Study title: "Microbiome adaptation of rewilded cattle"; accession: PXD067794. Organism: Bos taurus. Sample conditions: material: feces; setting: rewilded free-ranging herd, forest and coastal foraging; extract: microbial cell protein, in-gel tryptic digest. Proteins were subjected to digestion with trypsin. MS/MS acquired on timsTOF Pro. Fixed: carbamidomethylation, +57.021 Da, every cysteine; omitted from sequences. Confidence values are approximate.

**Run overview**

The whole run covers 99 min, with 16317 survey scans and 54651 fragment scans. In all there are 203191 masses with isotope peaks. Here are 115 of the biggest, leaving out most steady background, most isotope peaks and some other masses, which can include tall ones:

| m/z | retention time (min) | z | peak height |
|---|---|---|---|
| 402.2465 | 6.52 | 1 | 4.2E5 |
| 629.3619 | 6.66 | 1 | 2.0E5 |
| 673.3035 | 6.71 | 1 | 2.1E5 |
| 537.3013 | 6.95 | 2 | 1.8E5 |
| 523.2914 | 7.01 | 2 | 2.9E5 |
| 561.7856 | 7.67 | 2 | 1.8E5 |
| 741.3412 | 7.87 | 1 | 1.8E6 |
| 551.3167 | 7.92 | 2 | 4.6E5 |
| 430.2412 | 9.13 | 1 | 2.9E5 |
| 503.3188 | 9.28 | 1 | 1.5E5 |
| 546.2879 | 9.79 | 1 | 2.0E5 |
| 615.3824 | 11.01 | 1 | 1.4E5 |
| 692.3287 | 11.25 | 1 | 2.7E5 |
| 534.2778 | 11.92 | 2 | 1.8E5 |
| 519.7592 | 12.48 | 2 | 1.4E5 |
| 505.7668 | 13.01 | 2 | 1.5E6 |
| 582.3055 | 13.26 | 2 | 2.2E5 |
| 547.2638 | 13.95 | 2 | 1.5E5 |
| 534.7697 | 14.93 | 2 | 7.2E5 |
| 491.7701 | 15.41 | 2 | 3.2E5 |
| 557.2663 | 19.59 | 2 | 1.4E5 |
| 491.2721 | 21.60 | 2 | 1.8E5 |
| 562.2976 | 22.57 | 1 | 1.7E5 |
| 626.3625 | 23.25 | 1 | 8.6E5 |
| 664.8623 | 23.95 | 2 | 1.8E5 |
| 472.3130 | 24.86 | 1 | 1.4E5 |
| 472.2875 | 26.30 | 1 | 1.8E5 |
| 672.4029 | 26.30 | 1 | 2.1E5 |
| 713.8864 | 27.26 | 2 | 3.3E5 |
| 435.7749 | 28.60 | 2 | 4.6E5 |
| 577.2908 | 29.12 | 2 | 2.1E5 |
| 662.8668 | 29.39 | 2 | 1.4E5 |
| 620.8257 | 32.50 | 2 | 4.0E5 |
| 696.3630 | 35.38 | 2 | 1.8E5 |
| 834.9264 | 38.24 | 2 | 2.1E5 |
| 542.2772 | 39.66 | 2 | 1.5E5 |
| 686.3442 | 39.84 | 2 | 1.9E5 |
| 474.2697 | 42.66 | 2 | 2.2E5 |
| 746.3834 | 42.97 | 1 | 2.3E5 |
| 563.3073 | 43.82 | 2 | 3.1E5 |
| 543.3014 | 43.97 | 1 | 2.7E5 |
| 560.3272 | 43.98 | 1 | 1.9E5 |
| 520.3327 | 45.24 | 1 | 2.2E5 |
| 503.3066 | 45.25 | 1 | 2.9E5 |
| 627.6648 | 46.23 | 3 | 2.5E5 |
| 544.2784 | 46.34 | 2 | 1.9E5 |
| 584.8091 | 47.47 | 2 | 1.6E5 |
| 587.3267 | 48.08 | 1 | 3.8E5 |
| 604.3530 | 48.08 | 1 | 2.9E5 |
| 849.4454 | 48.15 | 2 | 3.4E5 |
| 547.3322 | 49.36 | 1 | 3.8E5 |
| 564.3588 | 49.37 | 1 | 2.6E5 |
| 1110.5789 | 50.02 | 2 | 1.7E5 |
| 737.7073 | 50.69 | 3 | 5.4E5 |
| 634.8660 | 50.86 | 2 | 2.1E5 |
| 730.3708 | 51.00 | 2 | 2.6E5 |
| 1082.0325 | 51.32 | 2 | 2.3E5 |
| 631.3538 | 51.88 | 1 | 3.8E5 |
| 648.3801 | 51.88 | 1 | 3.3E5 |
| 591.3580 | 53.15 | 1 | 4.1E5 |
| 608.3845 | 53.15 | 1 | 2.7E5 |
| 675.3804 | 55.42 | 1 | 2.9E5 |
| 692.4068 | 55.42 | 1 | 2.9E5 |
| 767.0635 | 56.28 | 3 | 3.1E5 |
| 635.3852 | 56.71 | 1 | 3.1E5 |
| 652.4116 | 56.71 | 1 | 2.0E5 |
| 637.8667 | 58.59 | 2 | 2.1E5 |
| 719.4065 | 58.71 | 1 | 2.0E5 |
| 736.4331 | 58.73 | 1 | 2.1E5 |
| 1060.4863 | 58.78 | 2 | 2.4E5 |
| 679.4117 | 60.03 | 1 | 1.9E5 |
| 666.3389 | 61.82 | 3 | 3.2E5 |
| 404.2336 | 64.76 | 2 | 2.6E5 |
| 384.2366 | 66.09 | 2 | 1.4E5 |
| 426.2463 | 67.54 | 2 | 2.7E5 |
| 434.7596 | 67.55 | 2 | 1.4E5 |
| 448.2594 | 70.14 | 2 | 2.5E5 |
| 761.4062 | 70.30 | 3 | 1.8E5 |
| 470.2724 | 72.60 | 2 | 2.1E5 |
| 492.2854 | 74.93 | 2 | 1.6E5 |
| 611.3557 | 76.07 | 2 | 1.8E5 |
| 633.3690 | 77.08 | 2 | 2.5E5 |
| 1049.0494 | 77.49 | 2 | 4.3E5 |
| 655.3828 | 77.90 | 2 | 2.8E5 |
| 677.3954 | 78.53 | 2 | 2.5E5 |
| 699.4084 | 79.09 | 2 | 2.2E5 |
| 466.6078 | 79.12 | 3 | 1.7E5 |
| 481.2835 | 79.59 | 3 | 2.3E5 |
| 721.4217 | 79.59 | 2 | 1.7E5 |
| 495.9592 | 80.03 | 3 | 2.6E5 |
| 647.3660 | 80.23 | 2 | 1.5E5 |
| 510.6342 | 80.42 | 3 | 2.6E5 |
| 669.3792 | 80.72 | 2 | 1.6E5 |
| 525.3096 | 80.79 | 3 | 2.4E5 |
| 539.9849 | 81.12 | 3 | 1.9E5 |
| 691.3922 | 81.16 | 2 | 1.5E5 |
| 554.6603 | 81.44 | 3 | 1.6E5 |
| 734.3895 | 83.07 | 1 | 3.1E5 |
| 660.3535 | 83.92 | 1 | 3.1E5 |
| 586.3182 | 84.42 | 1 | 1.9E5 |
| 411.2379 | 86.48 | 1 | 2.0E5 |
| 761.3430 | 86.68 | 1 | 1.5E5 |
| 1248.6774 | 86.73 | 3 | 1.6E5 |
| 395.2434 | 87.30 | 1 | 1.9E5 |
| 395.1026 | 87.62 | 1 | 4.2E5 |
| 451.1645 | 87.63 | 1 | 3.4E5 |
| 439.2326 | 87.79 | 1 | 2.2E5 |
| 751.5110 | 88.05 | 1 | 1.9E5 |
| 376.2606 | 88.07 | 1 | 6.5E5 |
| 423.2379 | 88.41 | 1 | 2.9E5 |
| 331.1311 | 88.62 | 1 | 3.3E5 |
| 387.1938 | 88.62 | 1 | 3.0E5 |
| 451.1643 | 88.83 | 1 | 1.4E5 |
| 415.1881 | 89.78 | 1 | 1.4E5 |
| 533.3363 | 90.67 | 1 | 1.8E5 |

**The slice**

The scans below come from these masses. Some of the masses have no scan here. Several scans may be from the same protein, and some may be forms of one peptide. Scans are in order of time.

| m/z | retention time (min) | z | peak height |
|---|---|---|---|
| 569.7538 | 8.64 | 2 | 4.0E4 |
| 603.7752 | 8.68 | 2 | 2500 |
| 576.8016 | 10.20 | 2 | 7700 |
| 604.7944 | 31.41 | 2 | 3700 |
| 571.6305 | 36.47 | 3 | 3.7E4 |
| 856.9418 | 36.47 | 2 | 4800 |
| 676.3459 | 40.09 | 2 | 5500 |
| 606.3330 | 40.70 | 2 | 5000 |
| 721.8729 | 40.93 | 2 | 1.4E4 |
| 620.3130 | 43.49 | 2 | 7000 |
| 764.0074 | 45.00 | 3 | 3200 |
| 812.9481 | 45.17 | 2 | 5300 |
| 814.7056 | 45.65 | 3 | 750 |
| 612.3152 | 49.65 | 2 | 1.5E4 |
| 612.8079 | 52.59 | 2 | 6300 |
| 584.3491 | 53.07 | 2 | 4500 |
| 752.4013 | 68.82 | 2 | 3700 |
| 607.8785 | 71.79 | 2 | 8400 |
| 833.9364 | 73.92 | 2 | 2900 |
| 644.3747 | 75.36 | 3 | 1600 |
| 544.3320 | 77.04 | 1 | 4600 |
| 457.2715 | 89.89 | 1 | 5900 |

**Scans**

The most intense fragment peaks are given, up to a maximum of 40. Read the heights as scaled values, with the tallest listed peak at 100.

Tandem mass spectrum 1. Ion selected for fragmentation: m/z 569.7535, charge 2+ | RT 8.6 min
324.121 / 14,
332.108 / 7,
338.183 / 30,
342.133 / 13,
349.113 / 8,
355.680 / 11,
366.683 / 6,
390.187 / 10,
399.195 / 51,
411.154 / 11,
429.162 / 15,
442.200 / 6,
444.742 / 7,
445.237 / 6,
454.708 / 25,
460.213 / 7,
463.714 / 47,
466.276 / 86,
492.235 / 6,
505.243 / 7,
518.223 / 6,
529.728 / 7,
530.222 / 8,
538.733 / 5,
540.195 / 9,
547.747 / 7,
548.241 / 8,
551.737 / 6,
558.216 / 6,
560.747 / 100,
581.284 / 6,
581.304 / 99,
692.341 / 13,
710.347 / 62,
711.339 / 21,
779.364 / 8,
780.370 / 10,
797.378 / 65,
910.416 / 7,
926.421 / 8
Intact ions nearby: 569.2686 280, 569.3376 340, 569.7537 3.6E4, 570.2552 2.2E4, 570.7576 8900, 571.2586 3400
Assignment: [Gln->pyro-Glu]-QTESEDKYR
How sure: firm, 99%
What each peak is: 338.183 y2+; 466.276 y3+; 581.304 y4+; 710.347 y5+; 355.680 y5++; 797.378 y6+; 399.195 y6++; 926.421 y7+; 463.714 y7++; 342.133 b3+; 429.162 b4+; 692.341 y5-H2O+; 779.364 y6-H2O+; 390.187 y6-H2O++; 454.708 y7-H2O++; 324.121 b3-H2O+; 411.154 b4-H2O+; 540.195 b5-H2O+; 560.747 p-H2O++; 332.108 internal SED

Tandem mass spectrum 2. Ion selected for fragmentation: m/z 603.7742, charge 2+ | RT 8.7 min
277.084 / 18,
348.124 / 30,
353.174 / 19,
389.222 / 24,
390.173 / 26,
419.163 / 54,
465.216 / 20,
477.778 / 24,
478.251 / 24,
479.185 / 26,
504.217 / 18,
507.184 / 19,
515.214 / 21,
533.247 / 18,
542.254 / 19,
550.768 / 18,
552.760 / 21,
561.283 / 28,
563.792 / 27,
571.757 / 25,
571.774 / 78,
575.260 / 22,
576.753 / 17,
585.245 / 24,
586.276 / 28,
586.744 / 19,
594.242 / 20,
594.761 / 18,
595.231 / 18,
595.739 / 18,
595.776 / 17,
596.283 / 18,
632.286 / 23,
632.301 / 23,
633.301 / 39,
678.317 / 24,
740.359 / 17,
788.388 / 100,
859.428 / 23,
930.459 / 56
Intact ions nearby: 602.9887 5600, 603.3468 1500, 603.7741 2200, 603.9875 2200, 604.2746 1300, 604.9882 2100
Assignment: M[Oxidation]EAAGVAEEQR
How sure: good, 90%
What each peak is: 632.301 y5+; 788.388 y7+; 859.428 y8+; 930.459 y9+; 277.084 b2+; 348.124 b3+; 419.163 b4+; 575.260 b6+; 571.774 p-CH4SO++; 594.761 p-H2O++

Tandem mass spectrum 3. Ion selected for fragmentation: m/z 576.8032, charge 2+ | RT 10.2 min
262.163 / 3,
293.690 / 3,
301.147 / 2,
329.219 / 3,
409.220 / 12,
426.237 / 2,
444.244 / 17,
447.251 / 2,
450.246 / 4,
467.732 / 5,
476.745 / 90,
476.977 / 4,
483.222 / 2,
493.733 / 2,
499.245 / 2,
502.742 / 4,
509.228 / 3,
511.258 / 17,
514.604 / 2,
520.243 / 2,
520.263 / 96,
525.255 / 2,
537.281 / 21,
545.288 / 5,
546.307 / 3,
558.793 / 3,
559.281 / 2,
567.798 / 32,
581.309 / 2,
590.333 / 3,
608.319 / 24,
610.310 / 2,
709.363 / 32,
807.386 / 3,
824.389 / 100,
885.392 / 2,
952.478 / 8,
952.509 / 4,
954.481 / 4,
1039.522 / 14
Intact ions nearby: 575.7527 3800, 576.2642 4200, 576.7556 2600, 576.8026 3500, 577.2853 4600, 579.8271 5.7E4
Assignment: ISKDTAQSFR
How sure: firm, 99%
What each peak is: 409.220 y3+; 537.281 y4+; 608.319 y5+; 709.363 y6+; 824.389 y7+; 952.478 y8+; 476.745 y8++; 1039.522 y9+; 520.263 y9++; 329.219 b3+; 444.244 b4+; 545.288 b5+; 520.243 y4-NH3+; 467.732 y8-H2O++; 511.258 y9-H2O++; 426.237 b4-H2O+; 567.798 p-H2O++

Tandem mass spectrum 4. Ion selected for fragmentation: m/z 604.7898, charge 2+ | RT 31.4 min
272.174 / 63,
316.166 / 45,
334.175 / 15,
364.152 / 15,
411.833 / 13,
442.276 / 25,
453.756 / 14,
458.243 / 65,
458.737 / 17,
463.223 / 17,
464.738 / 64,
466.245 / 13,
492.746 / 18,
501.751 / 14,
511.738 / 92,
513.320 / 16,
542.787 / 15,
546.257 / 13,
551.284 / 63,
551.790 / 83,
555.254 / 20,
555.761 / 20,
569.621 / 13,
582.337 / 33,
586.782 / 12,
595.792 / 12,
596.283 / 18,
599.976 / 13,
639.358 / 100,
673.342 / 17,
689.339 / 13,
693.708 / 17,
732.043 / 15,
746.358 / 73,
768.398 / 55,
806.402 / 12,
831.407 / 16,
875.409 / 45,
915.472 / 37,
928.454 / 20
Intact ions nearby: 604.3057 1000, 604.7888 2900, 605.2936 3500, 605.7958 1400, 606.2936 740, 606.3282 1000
Assignment: no peptide assigned

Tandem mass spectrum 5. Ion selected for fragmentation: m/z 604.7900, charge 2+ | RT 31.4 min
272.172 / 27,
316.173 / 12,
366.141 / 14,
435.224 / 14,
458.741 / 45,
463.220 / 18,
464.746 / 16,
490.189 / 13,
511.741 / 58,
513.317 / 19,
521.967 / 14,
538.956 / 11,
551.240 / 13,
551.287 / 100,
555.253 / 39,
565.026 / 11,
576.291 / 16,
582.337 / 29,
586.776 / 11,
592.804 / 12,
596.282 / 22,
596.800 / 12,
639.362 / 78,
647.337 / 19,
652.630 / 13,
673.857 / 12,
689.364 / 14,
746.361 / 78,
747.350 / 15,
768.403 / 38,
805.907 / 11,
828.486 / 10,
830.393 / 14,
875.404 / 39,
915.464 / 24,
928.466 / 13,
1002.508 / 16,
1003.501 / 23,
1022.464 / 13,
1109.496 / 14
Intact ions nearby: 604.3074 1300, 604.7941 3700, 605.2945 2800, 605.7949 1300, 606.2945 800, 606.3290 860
Assignment: no reliable match

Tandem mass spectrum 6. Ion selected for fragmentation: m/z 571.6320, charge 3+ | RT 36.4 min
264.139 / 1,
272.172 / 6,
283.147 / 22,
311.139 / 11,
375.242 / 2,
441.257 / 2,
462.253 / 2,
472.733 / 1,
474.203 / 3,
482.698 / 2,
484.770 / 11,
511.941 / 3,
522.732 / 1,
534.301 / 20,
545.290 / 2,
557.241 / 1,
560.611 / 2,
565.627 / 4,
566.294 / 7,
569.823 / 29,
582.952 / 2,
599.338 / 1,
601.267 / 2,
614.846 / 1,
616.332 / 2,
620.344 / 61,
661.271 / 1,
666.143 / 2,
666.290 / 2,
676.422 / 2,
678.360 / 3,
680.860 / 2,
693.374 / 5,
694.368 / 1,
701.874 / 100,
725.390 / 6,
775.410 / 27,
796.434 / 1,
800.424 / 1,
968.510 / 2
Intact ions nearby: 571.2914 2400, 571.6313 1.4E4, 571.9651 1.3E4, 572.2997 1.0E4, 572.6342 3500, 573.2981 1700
Assignment: YFYTAVSRPGLGEPR
How sure: firm, 99%
What each peak is: 272.172 y2+; 725.390 y7+; 441.257 y8++; 484.770 y9++; 534.301 y10++; 569.823 y11++; 620.344 y12++; 701.874 y13++; 775.410 y14++; 311.139 b2+; 474.203 b3+; 557.241 b4-H2O+; 283.147 a2+; 565.627 p-H2O+++

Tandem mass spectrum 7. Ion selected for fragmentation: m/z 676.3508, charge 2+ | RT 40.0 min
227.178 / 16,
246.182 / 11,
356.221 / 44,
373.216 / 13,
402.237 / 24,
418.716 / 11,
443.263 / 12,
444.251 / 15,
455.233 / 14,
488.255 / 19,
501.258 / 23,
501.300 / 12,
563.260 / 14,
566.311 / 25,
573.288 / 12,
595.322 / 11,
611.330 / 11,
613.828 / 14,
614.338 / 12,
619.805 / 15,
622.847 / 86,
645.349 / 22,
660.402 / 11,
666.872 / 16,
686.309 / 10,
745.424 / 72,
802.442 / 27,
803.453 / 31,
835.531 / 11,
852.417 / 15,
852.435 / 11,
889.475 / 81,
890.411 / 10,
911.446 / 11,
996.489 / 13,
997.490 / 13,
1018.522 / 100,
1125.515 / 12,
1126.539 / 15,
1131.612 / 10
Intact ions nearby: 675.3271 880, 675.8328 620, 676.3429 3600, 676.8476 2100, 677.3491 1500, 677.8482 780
Assignment: ILESGP[Oxidation]FVSCVK
How sure: fair, 65%
What each peak is: 246.182 y2+; 852.435 y7+; 455.233 y8++; 996.489 y9+; 1125.515 y10+; 563.260 y10++; 619.805 y11++; 227.178 b2+; 356.221 b3+; 595.322 b6-H2O+; 997.490 y9+ M+1

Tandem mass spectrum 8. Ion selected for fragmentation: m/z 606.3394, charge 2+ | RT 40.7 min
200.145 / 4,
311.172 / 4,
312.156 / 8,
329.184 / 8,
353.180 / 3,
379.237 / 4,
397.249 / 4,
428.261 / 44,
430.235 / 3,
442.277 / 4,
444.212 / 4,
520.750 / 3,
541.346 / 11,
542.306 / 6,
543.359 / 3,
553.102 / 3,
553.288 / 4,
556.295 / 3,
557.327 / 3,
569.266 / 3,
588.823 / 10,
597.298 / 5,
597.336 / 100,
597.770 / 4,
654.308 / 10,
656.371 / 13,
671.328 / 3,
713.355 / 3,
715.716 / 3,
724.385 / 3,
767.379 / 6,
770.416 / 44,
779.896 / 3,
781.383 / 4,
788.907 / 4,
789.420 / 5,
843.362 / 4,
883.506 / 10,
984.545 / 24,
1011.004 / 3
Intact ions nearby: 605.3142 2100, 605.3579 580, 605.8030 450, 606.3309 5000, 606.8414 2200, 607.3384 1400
Assignment: QVTINDLPVGR
How sure: firm, 99%
What each peak is: 428.261 y4+; 541.346 y5+; 656.371 y6+; 770.416 y7+; 883.506 y8+; 984.545 y9+; 542.306 y10++; 329.184 b3+; 671.328 b6+; 311.172 b3-H2O+; 312.156 b3-NH3+; 654.308 b6-NH3+; 597.336 p-H2O++; 444.212 internal TIND

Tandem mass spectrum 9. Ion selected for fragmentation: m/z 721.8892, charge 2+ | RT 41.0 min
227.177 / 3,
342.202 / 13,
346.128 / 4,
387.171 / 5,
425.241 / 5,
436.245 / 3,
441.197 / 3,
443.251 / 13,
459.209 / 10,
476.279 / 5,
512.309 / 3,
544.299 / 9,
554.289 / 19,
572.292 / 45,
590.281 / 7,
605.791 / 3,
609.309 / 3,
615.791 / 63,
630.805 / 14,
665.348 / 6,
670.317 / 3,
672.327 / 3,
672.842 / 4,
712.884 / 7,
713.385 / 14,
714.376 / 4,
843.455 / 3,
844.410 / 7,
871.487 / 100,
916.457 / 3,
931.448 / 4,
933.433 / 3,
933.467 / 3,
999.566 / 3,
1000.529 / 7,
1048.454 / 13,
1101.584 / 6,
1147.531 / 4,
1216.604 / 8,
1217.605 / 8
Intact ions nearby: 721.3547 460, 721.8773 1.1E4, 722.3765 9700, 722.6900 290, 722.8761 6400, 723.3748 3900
Assignment: ILDTEPGLQESLK
How sure: firm, 99%
What each peak is: 871.487 y8+; 436.245 y8++; 1000.529 y9+; 1101.584 y10+; 1216.604 y11+; 665.348 y12++; 227.177 b2+; 342.202 b3+; 443.251 b4+; 572.292 b5+; 425.241 b4-H2O+; 544.299 a5+; 712.884 p-H2O++; 713.385 p-NH3++; 459.209 internal LDTE; 1217.605 y11+ M+1

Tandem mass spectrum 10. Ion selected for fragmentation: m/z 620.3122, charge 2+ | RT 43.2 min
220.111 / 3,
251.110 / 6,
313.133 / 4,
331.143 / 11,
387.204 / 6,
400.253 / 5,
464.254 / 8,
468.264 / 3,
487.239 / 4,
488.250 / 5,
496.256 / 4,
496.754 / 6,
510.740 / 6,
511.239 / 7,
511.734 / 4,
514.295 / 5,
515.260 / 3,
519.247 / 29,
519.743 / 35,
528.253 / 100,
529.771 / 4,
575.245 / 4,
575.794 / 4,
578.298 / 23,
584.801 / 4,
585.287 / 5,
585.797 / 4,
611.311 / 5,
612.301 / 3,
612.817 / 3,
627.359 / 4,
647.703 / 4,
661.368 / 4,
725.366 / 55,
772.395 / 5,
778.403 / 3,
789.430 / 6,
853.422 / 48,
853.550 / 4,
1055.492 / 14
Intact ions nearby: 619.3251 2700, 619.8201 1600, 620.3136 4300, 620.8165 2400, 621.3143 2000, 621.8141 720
Assignment: ALW[Oxidation]QFNGM[Oxidation]IK
How sure: good, 90%
What each peak is: 464.254 y4+; 578.298 y5+; 725.366 y6+; 853.422 y7+; 1055.492 y8+; 528.253 y8++; 584.801 y9++; 387.204 b3+; 515.260 b4+; 400.253 y4-CH4SO+; 514.295 y5-CH4SO+; 661.368 y6-CH4SO+; 789.430 y7-CH4SO+; 496.256 y8-CH4SO++; 519.743 y8-NH3++; 611.311 p-H2O++

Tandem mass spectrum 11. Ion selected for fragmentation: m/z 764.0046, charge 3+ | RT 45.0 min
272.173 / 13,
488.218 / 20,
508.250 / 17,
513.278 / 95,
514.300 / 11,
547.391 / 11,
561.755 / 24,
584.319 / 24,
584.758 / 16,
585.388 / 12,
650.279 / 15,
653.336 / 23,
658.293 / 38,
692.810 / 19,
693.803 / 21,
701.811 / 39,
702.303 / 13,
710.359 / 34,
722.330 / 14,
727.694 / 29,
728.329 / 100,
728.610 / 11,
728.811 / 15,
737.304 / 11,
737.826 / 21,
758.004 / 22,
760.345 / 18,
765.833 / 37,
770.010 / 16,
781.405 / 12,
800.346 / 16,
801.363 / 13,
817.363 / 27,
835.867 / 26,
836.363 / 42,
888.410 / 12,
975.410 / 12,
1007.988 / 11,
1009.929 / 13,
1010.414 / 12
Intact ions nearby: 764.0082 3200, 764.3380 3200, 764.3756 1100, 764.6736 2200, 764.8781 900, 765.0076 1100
Assignment: none found

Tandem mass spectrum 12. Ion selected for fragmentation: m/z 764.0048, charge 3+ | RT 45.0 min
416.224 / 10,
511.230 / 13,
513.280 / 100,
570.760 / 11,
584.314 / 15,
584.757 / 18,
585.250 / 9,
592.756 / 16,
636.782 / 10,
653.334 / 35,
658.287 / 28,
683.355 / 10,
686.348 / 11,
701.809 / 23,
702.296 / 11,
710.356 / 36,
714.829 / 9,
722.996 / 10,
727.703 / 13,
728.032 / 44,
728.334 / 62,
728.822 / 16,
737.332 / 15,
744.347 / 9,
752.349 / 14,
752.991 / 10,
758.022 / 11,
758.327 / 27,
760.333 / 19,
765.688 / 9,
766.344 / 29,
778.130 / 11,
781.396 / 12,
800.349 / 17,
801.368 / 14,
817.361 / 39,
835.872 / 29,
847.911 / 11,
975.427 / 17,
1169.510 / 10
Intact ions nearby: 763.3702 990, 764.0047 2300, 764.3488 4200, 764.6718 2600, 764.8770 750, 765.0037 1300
Assignment: none found

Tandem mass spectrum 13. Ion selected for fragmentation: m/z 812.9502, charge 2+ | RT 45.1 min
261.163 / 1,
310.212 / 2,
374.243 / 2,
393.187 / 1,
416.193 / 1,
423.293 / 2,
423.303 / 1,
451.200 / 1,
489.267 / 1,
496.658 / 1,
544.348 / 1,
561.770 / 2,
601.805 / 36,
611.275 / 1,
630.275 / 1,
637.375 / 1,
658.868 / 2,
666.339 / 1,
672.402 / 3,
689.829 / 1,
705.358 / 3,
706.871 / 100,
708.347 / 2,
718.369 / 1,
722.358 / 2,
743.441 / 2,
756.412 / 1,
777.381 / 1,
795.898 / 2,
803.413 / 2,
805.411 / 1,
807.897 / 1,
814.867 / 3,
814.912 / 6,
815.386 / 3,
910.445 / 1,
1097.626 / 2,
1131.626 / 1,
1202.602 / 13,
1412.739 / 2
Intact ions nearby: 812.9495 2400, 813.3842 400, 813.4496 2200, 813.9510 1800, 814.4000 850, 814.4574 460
Assignment: LVPLPSGGTEEVATVR
How sure: good, 85%
What each peak is: 1202.602 y12+; 601.805 y12++; 1412.739 y14+; 706.871 y14++; 756.412 y15++; 310.212 b3+; 423.293 b4+

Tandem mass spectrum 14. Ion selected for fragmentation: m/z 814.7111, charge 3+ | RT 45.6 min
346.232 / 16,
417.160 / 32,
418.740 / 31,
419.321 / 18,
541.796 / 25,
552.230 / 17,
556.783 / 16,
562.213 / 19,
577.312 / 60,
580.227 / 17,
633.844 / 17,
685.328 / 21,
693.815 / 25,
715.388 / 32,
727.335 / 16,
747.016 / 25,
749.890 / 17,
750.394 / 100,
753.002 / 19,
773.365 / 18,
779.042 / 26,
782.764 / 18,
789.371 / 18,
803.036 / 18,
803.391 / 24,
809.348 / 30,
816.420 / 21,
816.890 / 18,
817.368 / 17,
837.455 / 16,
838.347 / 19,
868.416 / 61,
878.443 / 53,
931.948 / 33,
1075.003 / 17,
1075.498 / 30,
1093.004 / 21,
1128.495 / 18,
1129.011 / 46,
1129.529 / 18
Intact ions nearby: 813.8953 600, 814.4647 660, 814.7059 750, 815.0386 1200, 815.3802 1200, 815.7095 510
Assignment: SVDDYQECYLAM[Dioxidation]VPSHAVVAR
How sure: tentative, 40%
What each peak is: 418.740 y8++; 803.391 y14++; 931.948 y16++; 1128.495 y19++; 417.160 b4+; 580.227 b5+; 562.213 b5-H2O+; 552.230 a5+

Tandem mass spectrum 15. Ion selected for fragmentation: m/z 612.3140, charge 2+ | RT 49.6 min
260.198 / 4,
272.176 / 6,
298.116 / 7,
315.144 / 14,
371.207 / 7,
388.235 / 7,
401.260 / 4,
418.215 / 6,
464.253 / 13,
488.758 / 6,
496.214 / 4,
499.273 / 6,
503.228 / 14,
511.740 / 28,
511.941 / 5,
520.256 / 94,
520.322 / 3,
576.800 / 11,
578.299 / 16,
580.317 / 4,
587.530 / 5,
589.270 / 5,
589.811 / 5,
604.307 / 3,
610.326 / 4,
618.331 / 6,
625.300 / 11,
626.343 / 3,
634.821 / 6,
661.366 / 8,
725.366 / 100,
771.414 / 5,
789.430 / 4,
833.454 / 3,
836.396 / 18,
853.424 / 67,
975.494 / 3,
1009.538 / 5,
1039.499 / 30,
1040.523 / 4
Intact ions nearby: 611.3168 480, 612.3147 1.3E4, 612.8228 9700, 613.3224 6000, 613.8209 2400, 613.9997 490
Compared with scan 10, this peptide measures about 16.00 Da lighter. The peaks in common include that scan's y4+, y5+, y6+ and y7+. Shifted by that mass, divided by the ion's charge: that scan's b3+ to 371.207, b4+ to 499.273, y8+ to 1039.499, y8++ to 520.256, y9++ to 576.800.
Assignment: ALWQFNGM[Oxidation]IK
How sure: firm, 99%
What each peak is: 260.198 y2+; 464.253 y4+; 578.299 y5+; 725.366 y6+; 853.424 y7+; 1039.499 y8+; 520.256 y8++; 576.800 y9++; 371.207 b3+; 499.273 b4+; 661.366 y6-CH4SO+; 789.430 y7-CH4SO+; 836.396 y7-NH3+; 511.740 y8-NH3++; 580.317 p-CH4SO++; 315.144 internal WQ

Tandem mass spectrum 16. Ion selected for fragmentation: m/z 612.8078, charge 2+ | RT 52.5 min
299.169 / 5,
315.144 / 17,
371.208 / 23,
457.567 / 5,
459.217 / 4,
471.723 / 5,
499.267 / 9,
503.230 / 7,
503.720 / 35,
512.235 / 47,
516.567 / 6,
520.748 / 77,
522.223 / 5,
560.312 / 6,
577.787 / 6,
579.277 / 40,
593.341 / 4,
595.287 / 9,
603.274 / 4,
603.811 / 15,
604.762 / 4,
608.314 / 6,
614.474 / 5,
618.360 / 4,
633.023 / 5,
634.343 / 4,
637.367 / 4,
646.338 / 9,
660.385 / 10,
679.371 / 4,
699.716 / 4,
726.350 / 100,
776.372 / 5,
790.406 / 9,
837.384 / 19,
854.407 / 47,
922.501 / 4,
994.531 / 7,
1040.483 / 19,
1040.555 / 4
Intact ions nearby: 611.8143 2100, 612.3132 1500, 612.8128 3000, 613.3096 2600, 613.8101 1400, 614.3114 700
Relative to scan 15, the neutral mass is about 0.99 Da heavier. Recurring here: that scan's b3+ and b4+. Moved by the same mass, divided by the ion's charge: that scan's y5+ to 579.277, y6+ to 726.350, y7+ to 854.407, y8+ to 1040.483, y8++ to 520.748.
Assignment: ALWQFN[Deamidated]GM[Oxidation]IK
How sure: fair, 75%
What each peak is: 579.277 y5+; 726.350 y6+; 854.407 y7+; 1040.483 y8+; 520.748 y8++; 371.208 b3+; 499.267 b4+; 646.338 b5+; 790.406 y7-CH4SO+; 837.384 y7-NH3+; 512.235 y8-NH3++; 315.144 internal WQ

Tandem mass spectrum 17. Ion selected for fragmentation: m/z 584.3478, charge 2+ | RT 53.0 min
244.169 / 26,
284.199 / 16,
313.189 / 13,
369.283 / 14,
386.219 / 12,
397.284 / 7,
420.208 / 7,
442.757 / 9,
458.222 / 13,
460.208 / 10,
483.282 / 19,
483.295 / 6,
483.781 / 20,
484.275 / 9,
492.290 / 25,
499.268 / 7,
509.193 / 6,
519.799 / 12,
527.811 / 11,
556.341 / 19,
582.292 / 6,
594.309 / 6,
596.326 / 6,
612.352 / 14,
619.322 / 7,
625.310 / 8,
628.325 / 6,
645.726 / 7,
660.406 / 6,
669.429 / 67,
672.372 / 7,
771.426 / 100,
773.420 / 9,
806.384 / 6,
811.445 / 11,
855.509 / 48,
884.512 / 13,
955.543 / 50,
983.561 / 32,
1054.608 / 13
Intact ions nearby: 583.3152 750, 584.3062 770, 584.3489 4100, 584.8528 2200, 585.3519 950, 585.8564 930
Assignment: IAQWLNVVPK
How sure: firm, 99%
What each peak is: 244.169 y2+; 556.341 y5+; 669.429 y6+; 855.509 y7+; 983.561 y8+; 492.290 y8++; 1054.608 y9+; 527.811 y9++; 313.189 b3+; 499.268 b4+; 612.352 b5+; 483.781 y8-NH3++

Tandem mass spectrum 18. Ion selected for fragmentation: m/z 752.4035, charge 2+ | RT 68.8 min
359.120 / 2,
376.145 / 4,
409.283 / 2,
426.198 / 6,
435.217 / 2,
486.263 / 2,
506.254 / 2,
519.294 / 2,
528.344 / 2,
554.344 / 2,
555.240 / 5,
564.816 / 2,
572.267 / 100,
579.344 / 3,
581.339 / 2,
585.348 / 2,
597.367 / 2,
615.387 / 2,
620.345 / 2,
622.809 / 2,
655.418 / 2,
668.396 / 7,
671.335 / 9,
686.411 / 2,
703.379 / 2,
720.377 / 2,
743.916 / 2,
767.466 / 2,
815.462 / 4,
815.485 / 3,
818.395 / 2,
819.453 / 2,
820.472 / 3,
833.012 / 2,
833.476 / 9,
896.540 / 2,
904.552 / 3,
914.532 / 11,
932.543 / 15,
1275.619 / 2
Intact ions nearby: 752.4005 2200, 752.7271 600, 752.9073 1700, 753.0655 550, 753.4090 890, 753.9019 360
Assignment: IVTLTSAFVPVNDQ
How sure: good, 90%
What each peak is: 376.145 y3+; 572.267 y5+; 671.335 y6+; 818.395 y7+; 528.344 b5+; 686.411 b7+; 833.476 b8+; 932.543 b9+; 359.120 y3-NH3+; 555.240 y5-NH3+; 409.283 b4-H2O+; 668.396 b7-H2O+; 815.462 b8-H2O+; 914.532 b9-H2O+; 904.552 a9+; 426.198 internal PVND

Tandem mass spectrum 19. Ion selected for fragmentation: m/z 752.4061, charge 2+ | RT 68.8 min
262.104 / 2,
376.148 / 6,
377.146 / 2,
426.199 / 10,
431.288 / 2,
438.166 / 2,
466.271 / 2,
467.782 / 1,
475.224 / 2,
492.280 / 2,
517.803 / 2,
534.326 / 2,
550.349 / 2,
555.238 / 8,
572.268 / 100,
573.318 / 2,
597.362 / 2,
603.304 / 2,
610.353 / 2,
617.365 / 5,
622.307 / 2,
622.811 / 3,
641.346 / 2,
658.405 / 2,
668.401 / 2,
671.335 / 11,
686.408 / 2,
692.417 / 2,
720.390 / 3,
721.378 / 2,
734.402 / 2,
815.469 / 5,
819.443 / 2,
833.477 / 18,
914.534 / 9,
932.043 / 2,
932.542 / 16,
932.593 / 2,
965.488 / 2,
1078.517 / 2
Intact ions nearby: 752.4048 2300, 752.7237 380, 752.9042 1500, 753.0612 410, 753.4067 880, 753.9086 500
Same precursor as scan 18 and at about the same time. The peaks in common include scan 18's b7+, b8+, b9+, y3+, y5+ and y6+.
Assignment: IVTLTSAFVPVNDQ
How sure: good, 90%
What each peak is: 262.104 y2+; 376.148 y3+; 572.268 y5+; 671.335 y6+; 686.408 b7+; 833.477 b8+; 932.542 b9+; 555.238 y5-NH3+; 597.362 b6-H2O+; 668.401 b7-H2O+; 815.469 b8-H2O+; 914.534 b9-H2O+; 426.199 internal PVND

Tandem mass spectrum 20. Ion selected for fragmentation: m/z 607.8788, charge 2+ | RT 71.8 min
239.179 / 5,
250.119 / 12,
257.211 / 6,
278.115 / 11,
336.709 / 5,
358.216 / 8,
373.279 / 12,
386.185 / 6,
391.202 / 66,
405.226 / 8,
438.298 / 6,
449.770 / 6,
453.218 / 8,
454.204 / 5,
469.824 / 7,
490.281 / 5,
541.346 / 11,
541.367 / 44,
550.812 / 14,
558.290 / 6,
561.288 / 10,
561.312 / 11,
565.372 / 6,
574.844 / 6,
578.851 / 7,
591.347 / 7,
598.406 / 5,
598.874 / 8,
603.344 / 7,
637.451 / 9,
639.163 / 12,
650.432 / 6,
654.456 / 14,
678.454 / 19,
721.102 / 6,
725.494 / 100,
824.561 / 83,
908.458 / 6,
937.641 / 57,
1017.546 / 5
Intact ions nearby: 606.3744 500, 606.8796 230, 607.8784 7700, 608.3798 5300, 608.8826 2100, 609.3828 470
Assignment: NYLVALPALLK
How sure: firm, 99%
What each peak is: 373.279 y3+; 541.367 y5+; 654.456 y6+; 725.494 y7+; 824.561 y8+; 937.641 y9+; 278.115 b2+; 391.202 b3+; 561.312 b5+; 250.119 a2+; 598.874 p-H2O++

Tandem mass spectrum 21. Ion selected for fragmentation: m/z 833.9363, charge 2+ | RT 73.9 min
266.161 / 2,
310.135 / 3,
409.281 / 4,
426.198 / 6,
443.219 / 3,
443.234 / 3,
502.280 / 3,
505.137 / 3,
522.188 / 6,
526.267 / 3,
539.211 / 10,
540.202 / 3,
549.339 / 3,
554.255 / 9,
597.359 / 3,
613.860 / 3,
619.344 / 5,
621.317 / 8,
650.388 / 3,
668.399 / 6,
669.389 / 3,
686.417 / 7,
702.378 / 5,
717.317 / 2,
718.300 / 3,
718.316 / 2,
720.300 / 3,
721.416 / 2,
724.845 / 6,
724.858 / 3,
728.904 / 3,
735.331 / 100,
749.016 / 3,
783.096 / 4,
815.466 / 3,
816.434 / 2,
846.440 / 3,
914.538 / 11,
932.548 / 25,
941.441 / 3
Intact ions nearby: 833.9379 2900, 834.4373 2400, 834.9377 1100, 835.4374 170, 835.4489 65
Compared with scan 19, this peptide measures about 163.06 Da heavier. Recurring here: scan 19's b7+ and b9+. Shifted by that mass: scan 19's y3+ to 539.211 (y4+ here), y5+ to 735.331 (y6+ here).
Assignment: IVTLTSAFVPVNDQY
How sure: good, 90%
What each peak is: 310.135 y2+; 539.211 y4+; 735.331 y6+; 686.417 b7+; 932.548 b9+; 522.188 y4-NH3+; 717.317 y6-H2O+; 718.300 y6-NH3+; 409.281 b4-H2O+; 597.359 b6-H2O+; 668.399 b7-H2O+; 815.466 b8-H2O+; 914.538 b9-H2O+; 426.198 internal PVND; 554.255 internal PVNDQ

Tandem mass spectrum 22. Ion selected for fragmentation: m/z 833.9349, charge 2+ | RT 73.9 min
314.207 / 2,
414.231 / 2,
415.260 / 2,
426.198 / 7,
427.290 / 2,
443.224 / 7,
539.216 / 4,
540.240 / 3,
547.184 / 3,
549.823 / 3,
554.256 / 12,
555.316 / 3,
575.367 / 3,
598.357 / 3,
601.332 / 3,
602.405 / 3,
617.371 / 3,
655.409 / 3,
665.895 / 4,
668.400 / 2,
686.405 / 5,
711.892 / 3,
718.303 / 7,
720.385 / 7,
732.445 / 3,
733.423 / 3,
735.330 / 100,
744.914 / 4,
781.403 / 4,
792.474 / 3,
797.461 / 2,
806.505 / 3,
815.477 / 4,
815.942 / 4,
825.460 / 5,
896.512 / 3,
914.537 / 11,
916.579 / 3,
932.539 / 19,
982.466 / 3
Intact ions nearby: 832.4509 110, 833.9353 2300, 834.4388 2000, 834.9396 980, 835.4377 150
Same precursor as scan 21 and at about the same time. Shared peaks include scan 21's b7+, b9+ and y6+.
Assignment: IVTLTSAFVPVNDQY
How sure: good, 90%
What each peak is: 735.330 y6+; 314.207 b3+; 427.290 b4+; 686.405 b7+; 932.539 b9+; 718.303 y6-NH3+; 668.400 b7-H2O+; 914.537 b9-H2O+; 426.198 internal PVND; 554.256 internal PVNDQ

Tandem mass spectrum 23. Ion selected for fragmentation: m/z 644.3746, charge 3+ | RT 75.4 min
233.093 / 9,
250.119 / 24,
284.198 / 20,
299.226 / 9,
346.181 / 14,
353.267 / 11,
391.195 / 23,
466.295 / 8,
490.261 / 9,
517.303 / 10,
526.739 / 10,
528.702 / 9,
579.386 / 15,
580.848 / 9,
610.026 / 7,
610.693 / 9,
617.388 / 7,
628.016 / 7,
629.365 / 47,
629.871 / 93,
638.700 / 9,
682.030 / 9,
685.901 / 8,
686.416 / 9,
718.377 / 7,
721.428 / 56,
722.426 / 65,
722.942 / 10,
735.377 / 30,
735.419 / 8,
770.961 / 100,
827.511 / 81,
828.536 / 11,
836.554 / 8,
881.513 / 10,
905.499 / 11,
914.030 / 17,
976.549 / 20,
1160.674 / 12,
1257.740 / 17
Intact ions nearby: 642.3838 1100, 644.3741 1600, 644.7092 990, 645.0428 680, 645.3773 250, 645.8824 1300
Assignment: NYLVALPALLKFPSTQR
How sure: firm, 99%
What each peak is: 735.377 y6+; 976.549 y8+; 1160.674 y10+; 580.848 y10++; 1257.740 y11+; 629.365 y11++; 685.901 y12++; 721.428 y13++; 770.961 y14++; 827.511 y15++; 391.195 b3+; 490.261 b4+; 250.119 a2+; 638.700 p-NH3+++; 284.198 internal LVA

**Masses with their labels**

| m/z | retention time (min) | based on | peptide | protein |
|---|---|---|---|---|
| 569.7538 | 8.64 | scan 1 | [Gln->pyro-Glu]-QTESEDKYR | Ig-like domain-containing protein (A0AAA9T0J6) |
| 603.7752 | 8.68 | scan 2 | M[Oxidation]EAAGVAEEQR | BoLA-N |
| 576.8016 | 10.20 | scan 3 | ISKDTAQSFR | BoLA-N |
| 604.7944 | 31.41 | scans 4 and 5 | unknown | - |
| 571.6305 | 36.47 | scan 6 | YFYTAVSRPGLGEPR | BoLA-N |
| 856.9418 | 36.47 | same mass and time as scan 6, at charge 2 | YFYTAVSRPGLGEPR | BoLA-N |
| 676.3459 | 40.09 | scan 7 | ILESGP[Oxidation]FVSCVK (uncertain) | TF, if the peptide is right |
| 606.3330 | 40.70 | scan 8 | QVTINDLPVGR | PRDX2 |
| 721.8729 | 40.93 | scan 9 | ILDTEPGLQESLK | TMIGD1 |
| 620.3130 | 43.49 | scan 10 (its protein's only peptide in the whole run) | ALW[Oxidation]QFNGM[Oxidation]IK | PLA2G1B (rests on one peptide) |
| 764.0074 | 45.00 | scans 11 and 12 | unknown | - |
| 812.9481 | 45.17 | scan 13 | LVPLPSGGTEEVATVR | A2ML1 |
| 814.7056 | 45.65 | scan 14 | SVDDYQECYLAM[Dioxidation]VPSHAVVAR (only a guess) | TF, if the peptide is right |
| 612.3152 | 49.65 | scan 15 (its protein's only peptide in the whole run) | ALWQFNGM[Oxidation]IK | PLA2G1B (rests on one peptide) |
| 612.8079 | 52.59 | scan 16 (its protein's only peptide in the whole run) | ALWQFN[Deamidated]GM[Oxidation]IK (uncertain) | PLA2G1B, if the peptide is right (rests on one peptide) |
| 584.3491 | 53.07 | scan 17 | IAQWLNVVPK | A2ML1 |
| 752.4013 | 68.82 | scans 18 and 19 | IVTLTSAFVPVNDQ | A2ML1 |
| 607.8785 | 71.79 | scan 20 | NYLVALPALLK | A2ML1 |
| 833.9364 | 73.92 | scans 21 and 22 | IVTLTSAFVPVNDQY | A2ML1 |
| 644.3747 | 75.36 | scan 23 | NYLVALPALLKFPSTQR | A2ML1 |
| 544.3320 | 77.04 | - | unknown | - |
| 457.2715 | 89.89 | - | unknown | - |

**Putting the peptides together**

- Scans 2, 3 and 6: 3 peptides of MHC class I antigen (BoLA-N, H6V5G1). These scans cover residues 22-36, 81-90 and 162-172 of its 354 residues.
- Scans 13, 17, 18, 19, 20, 21, 22 and 23: 6 peptides of Alpha-2-macroglobulin like 1 (A2ML1, F1MB32). These scans cover residues 24-40, 84-99, 143-157 and 170-179 of its 1458 residues.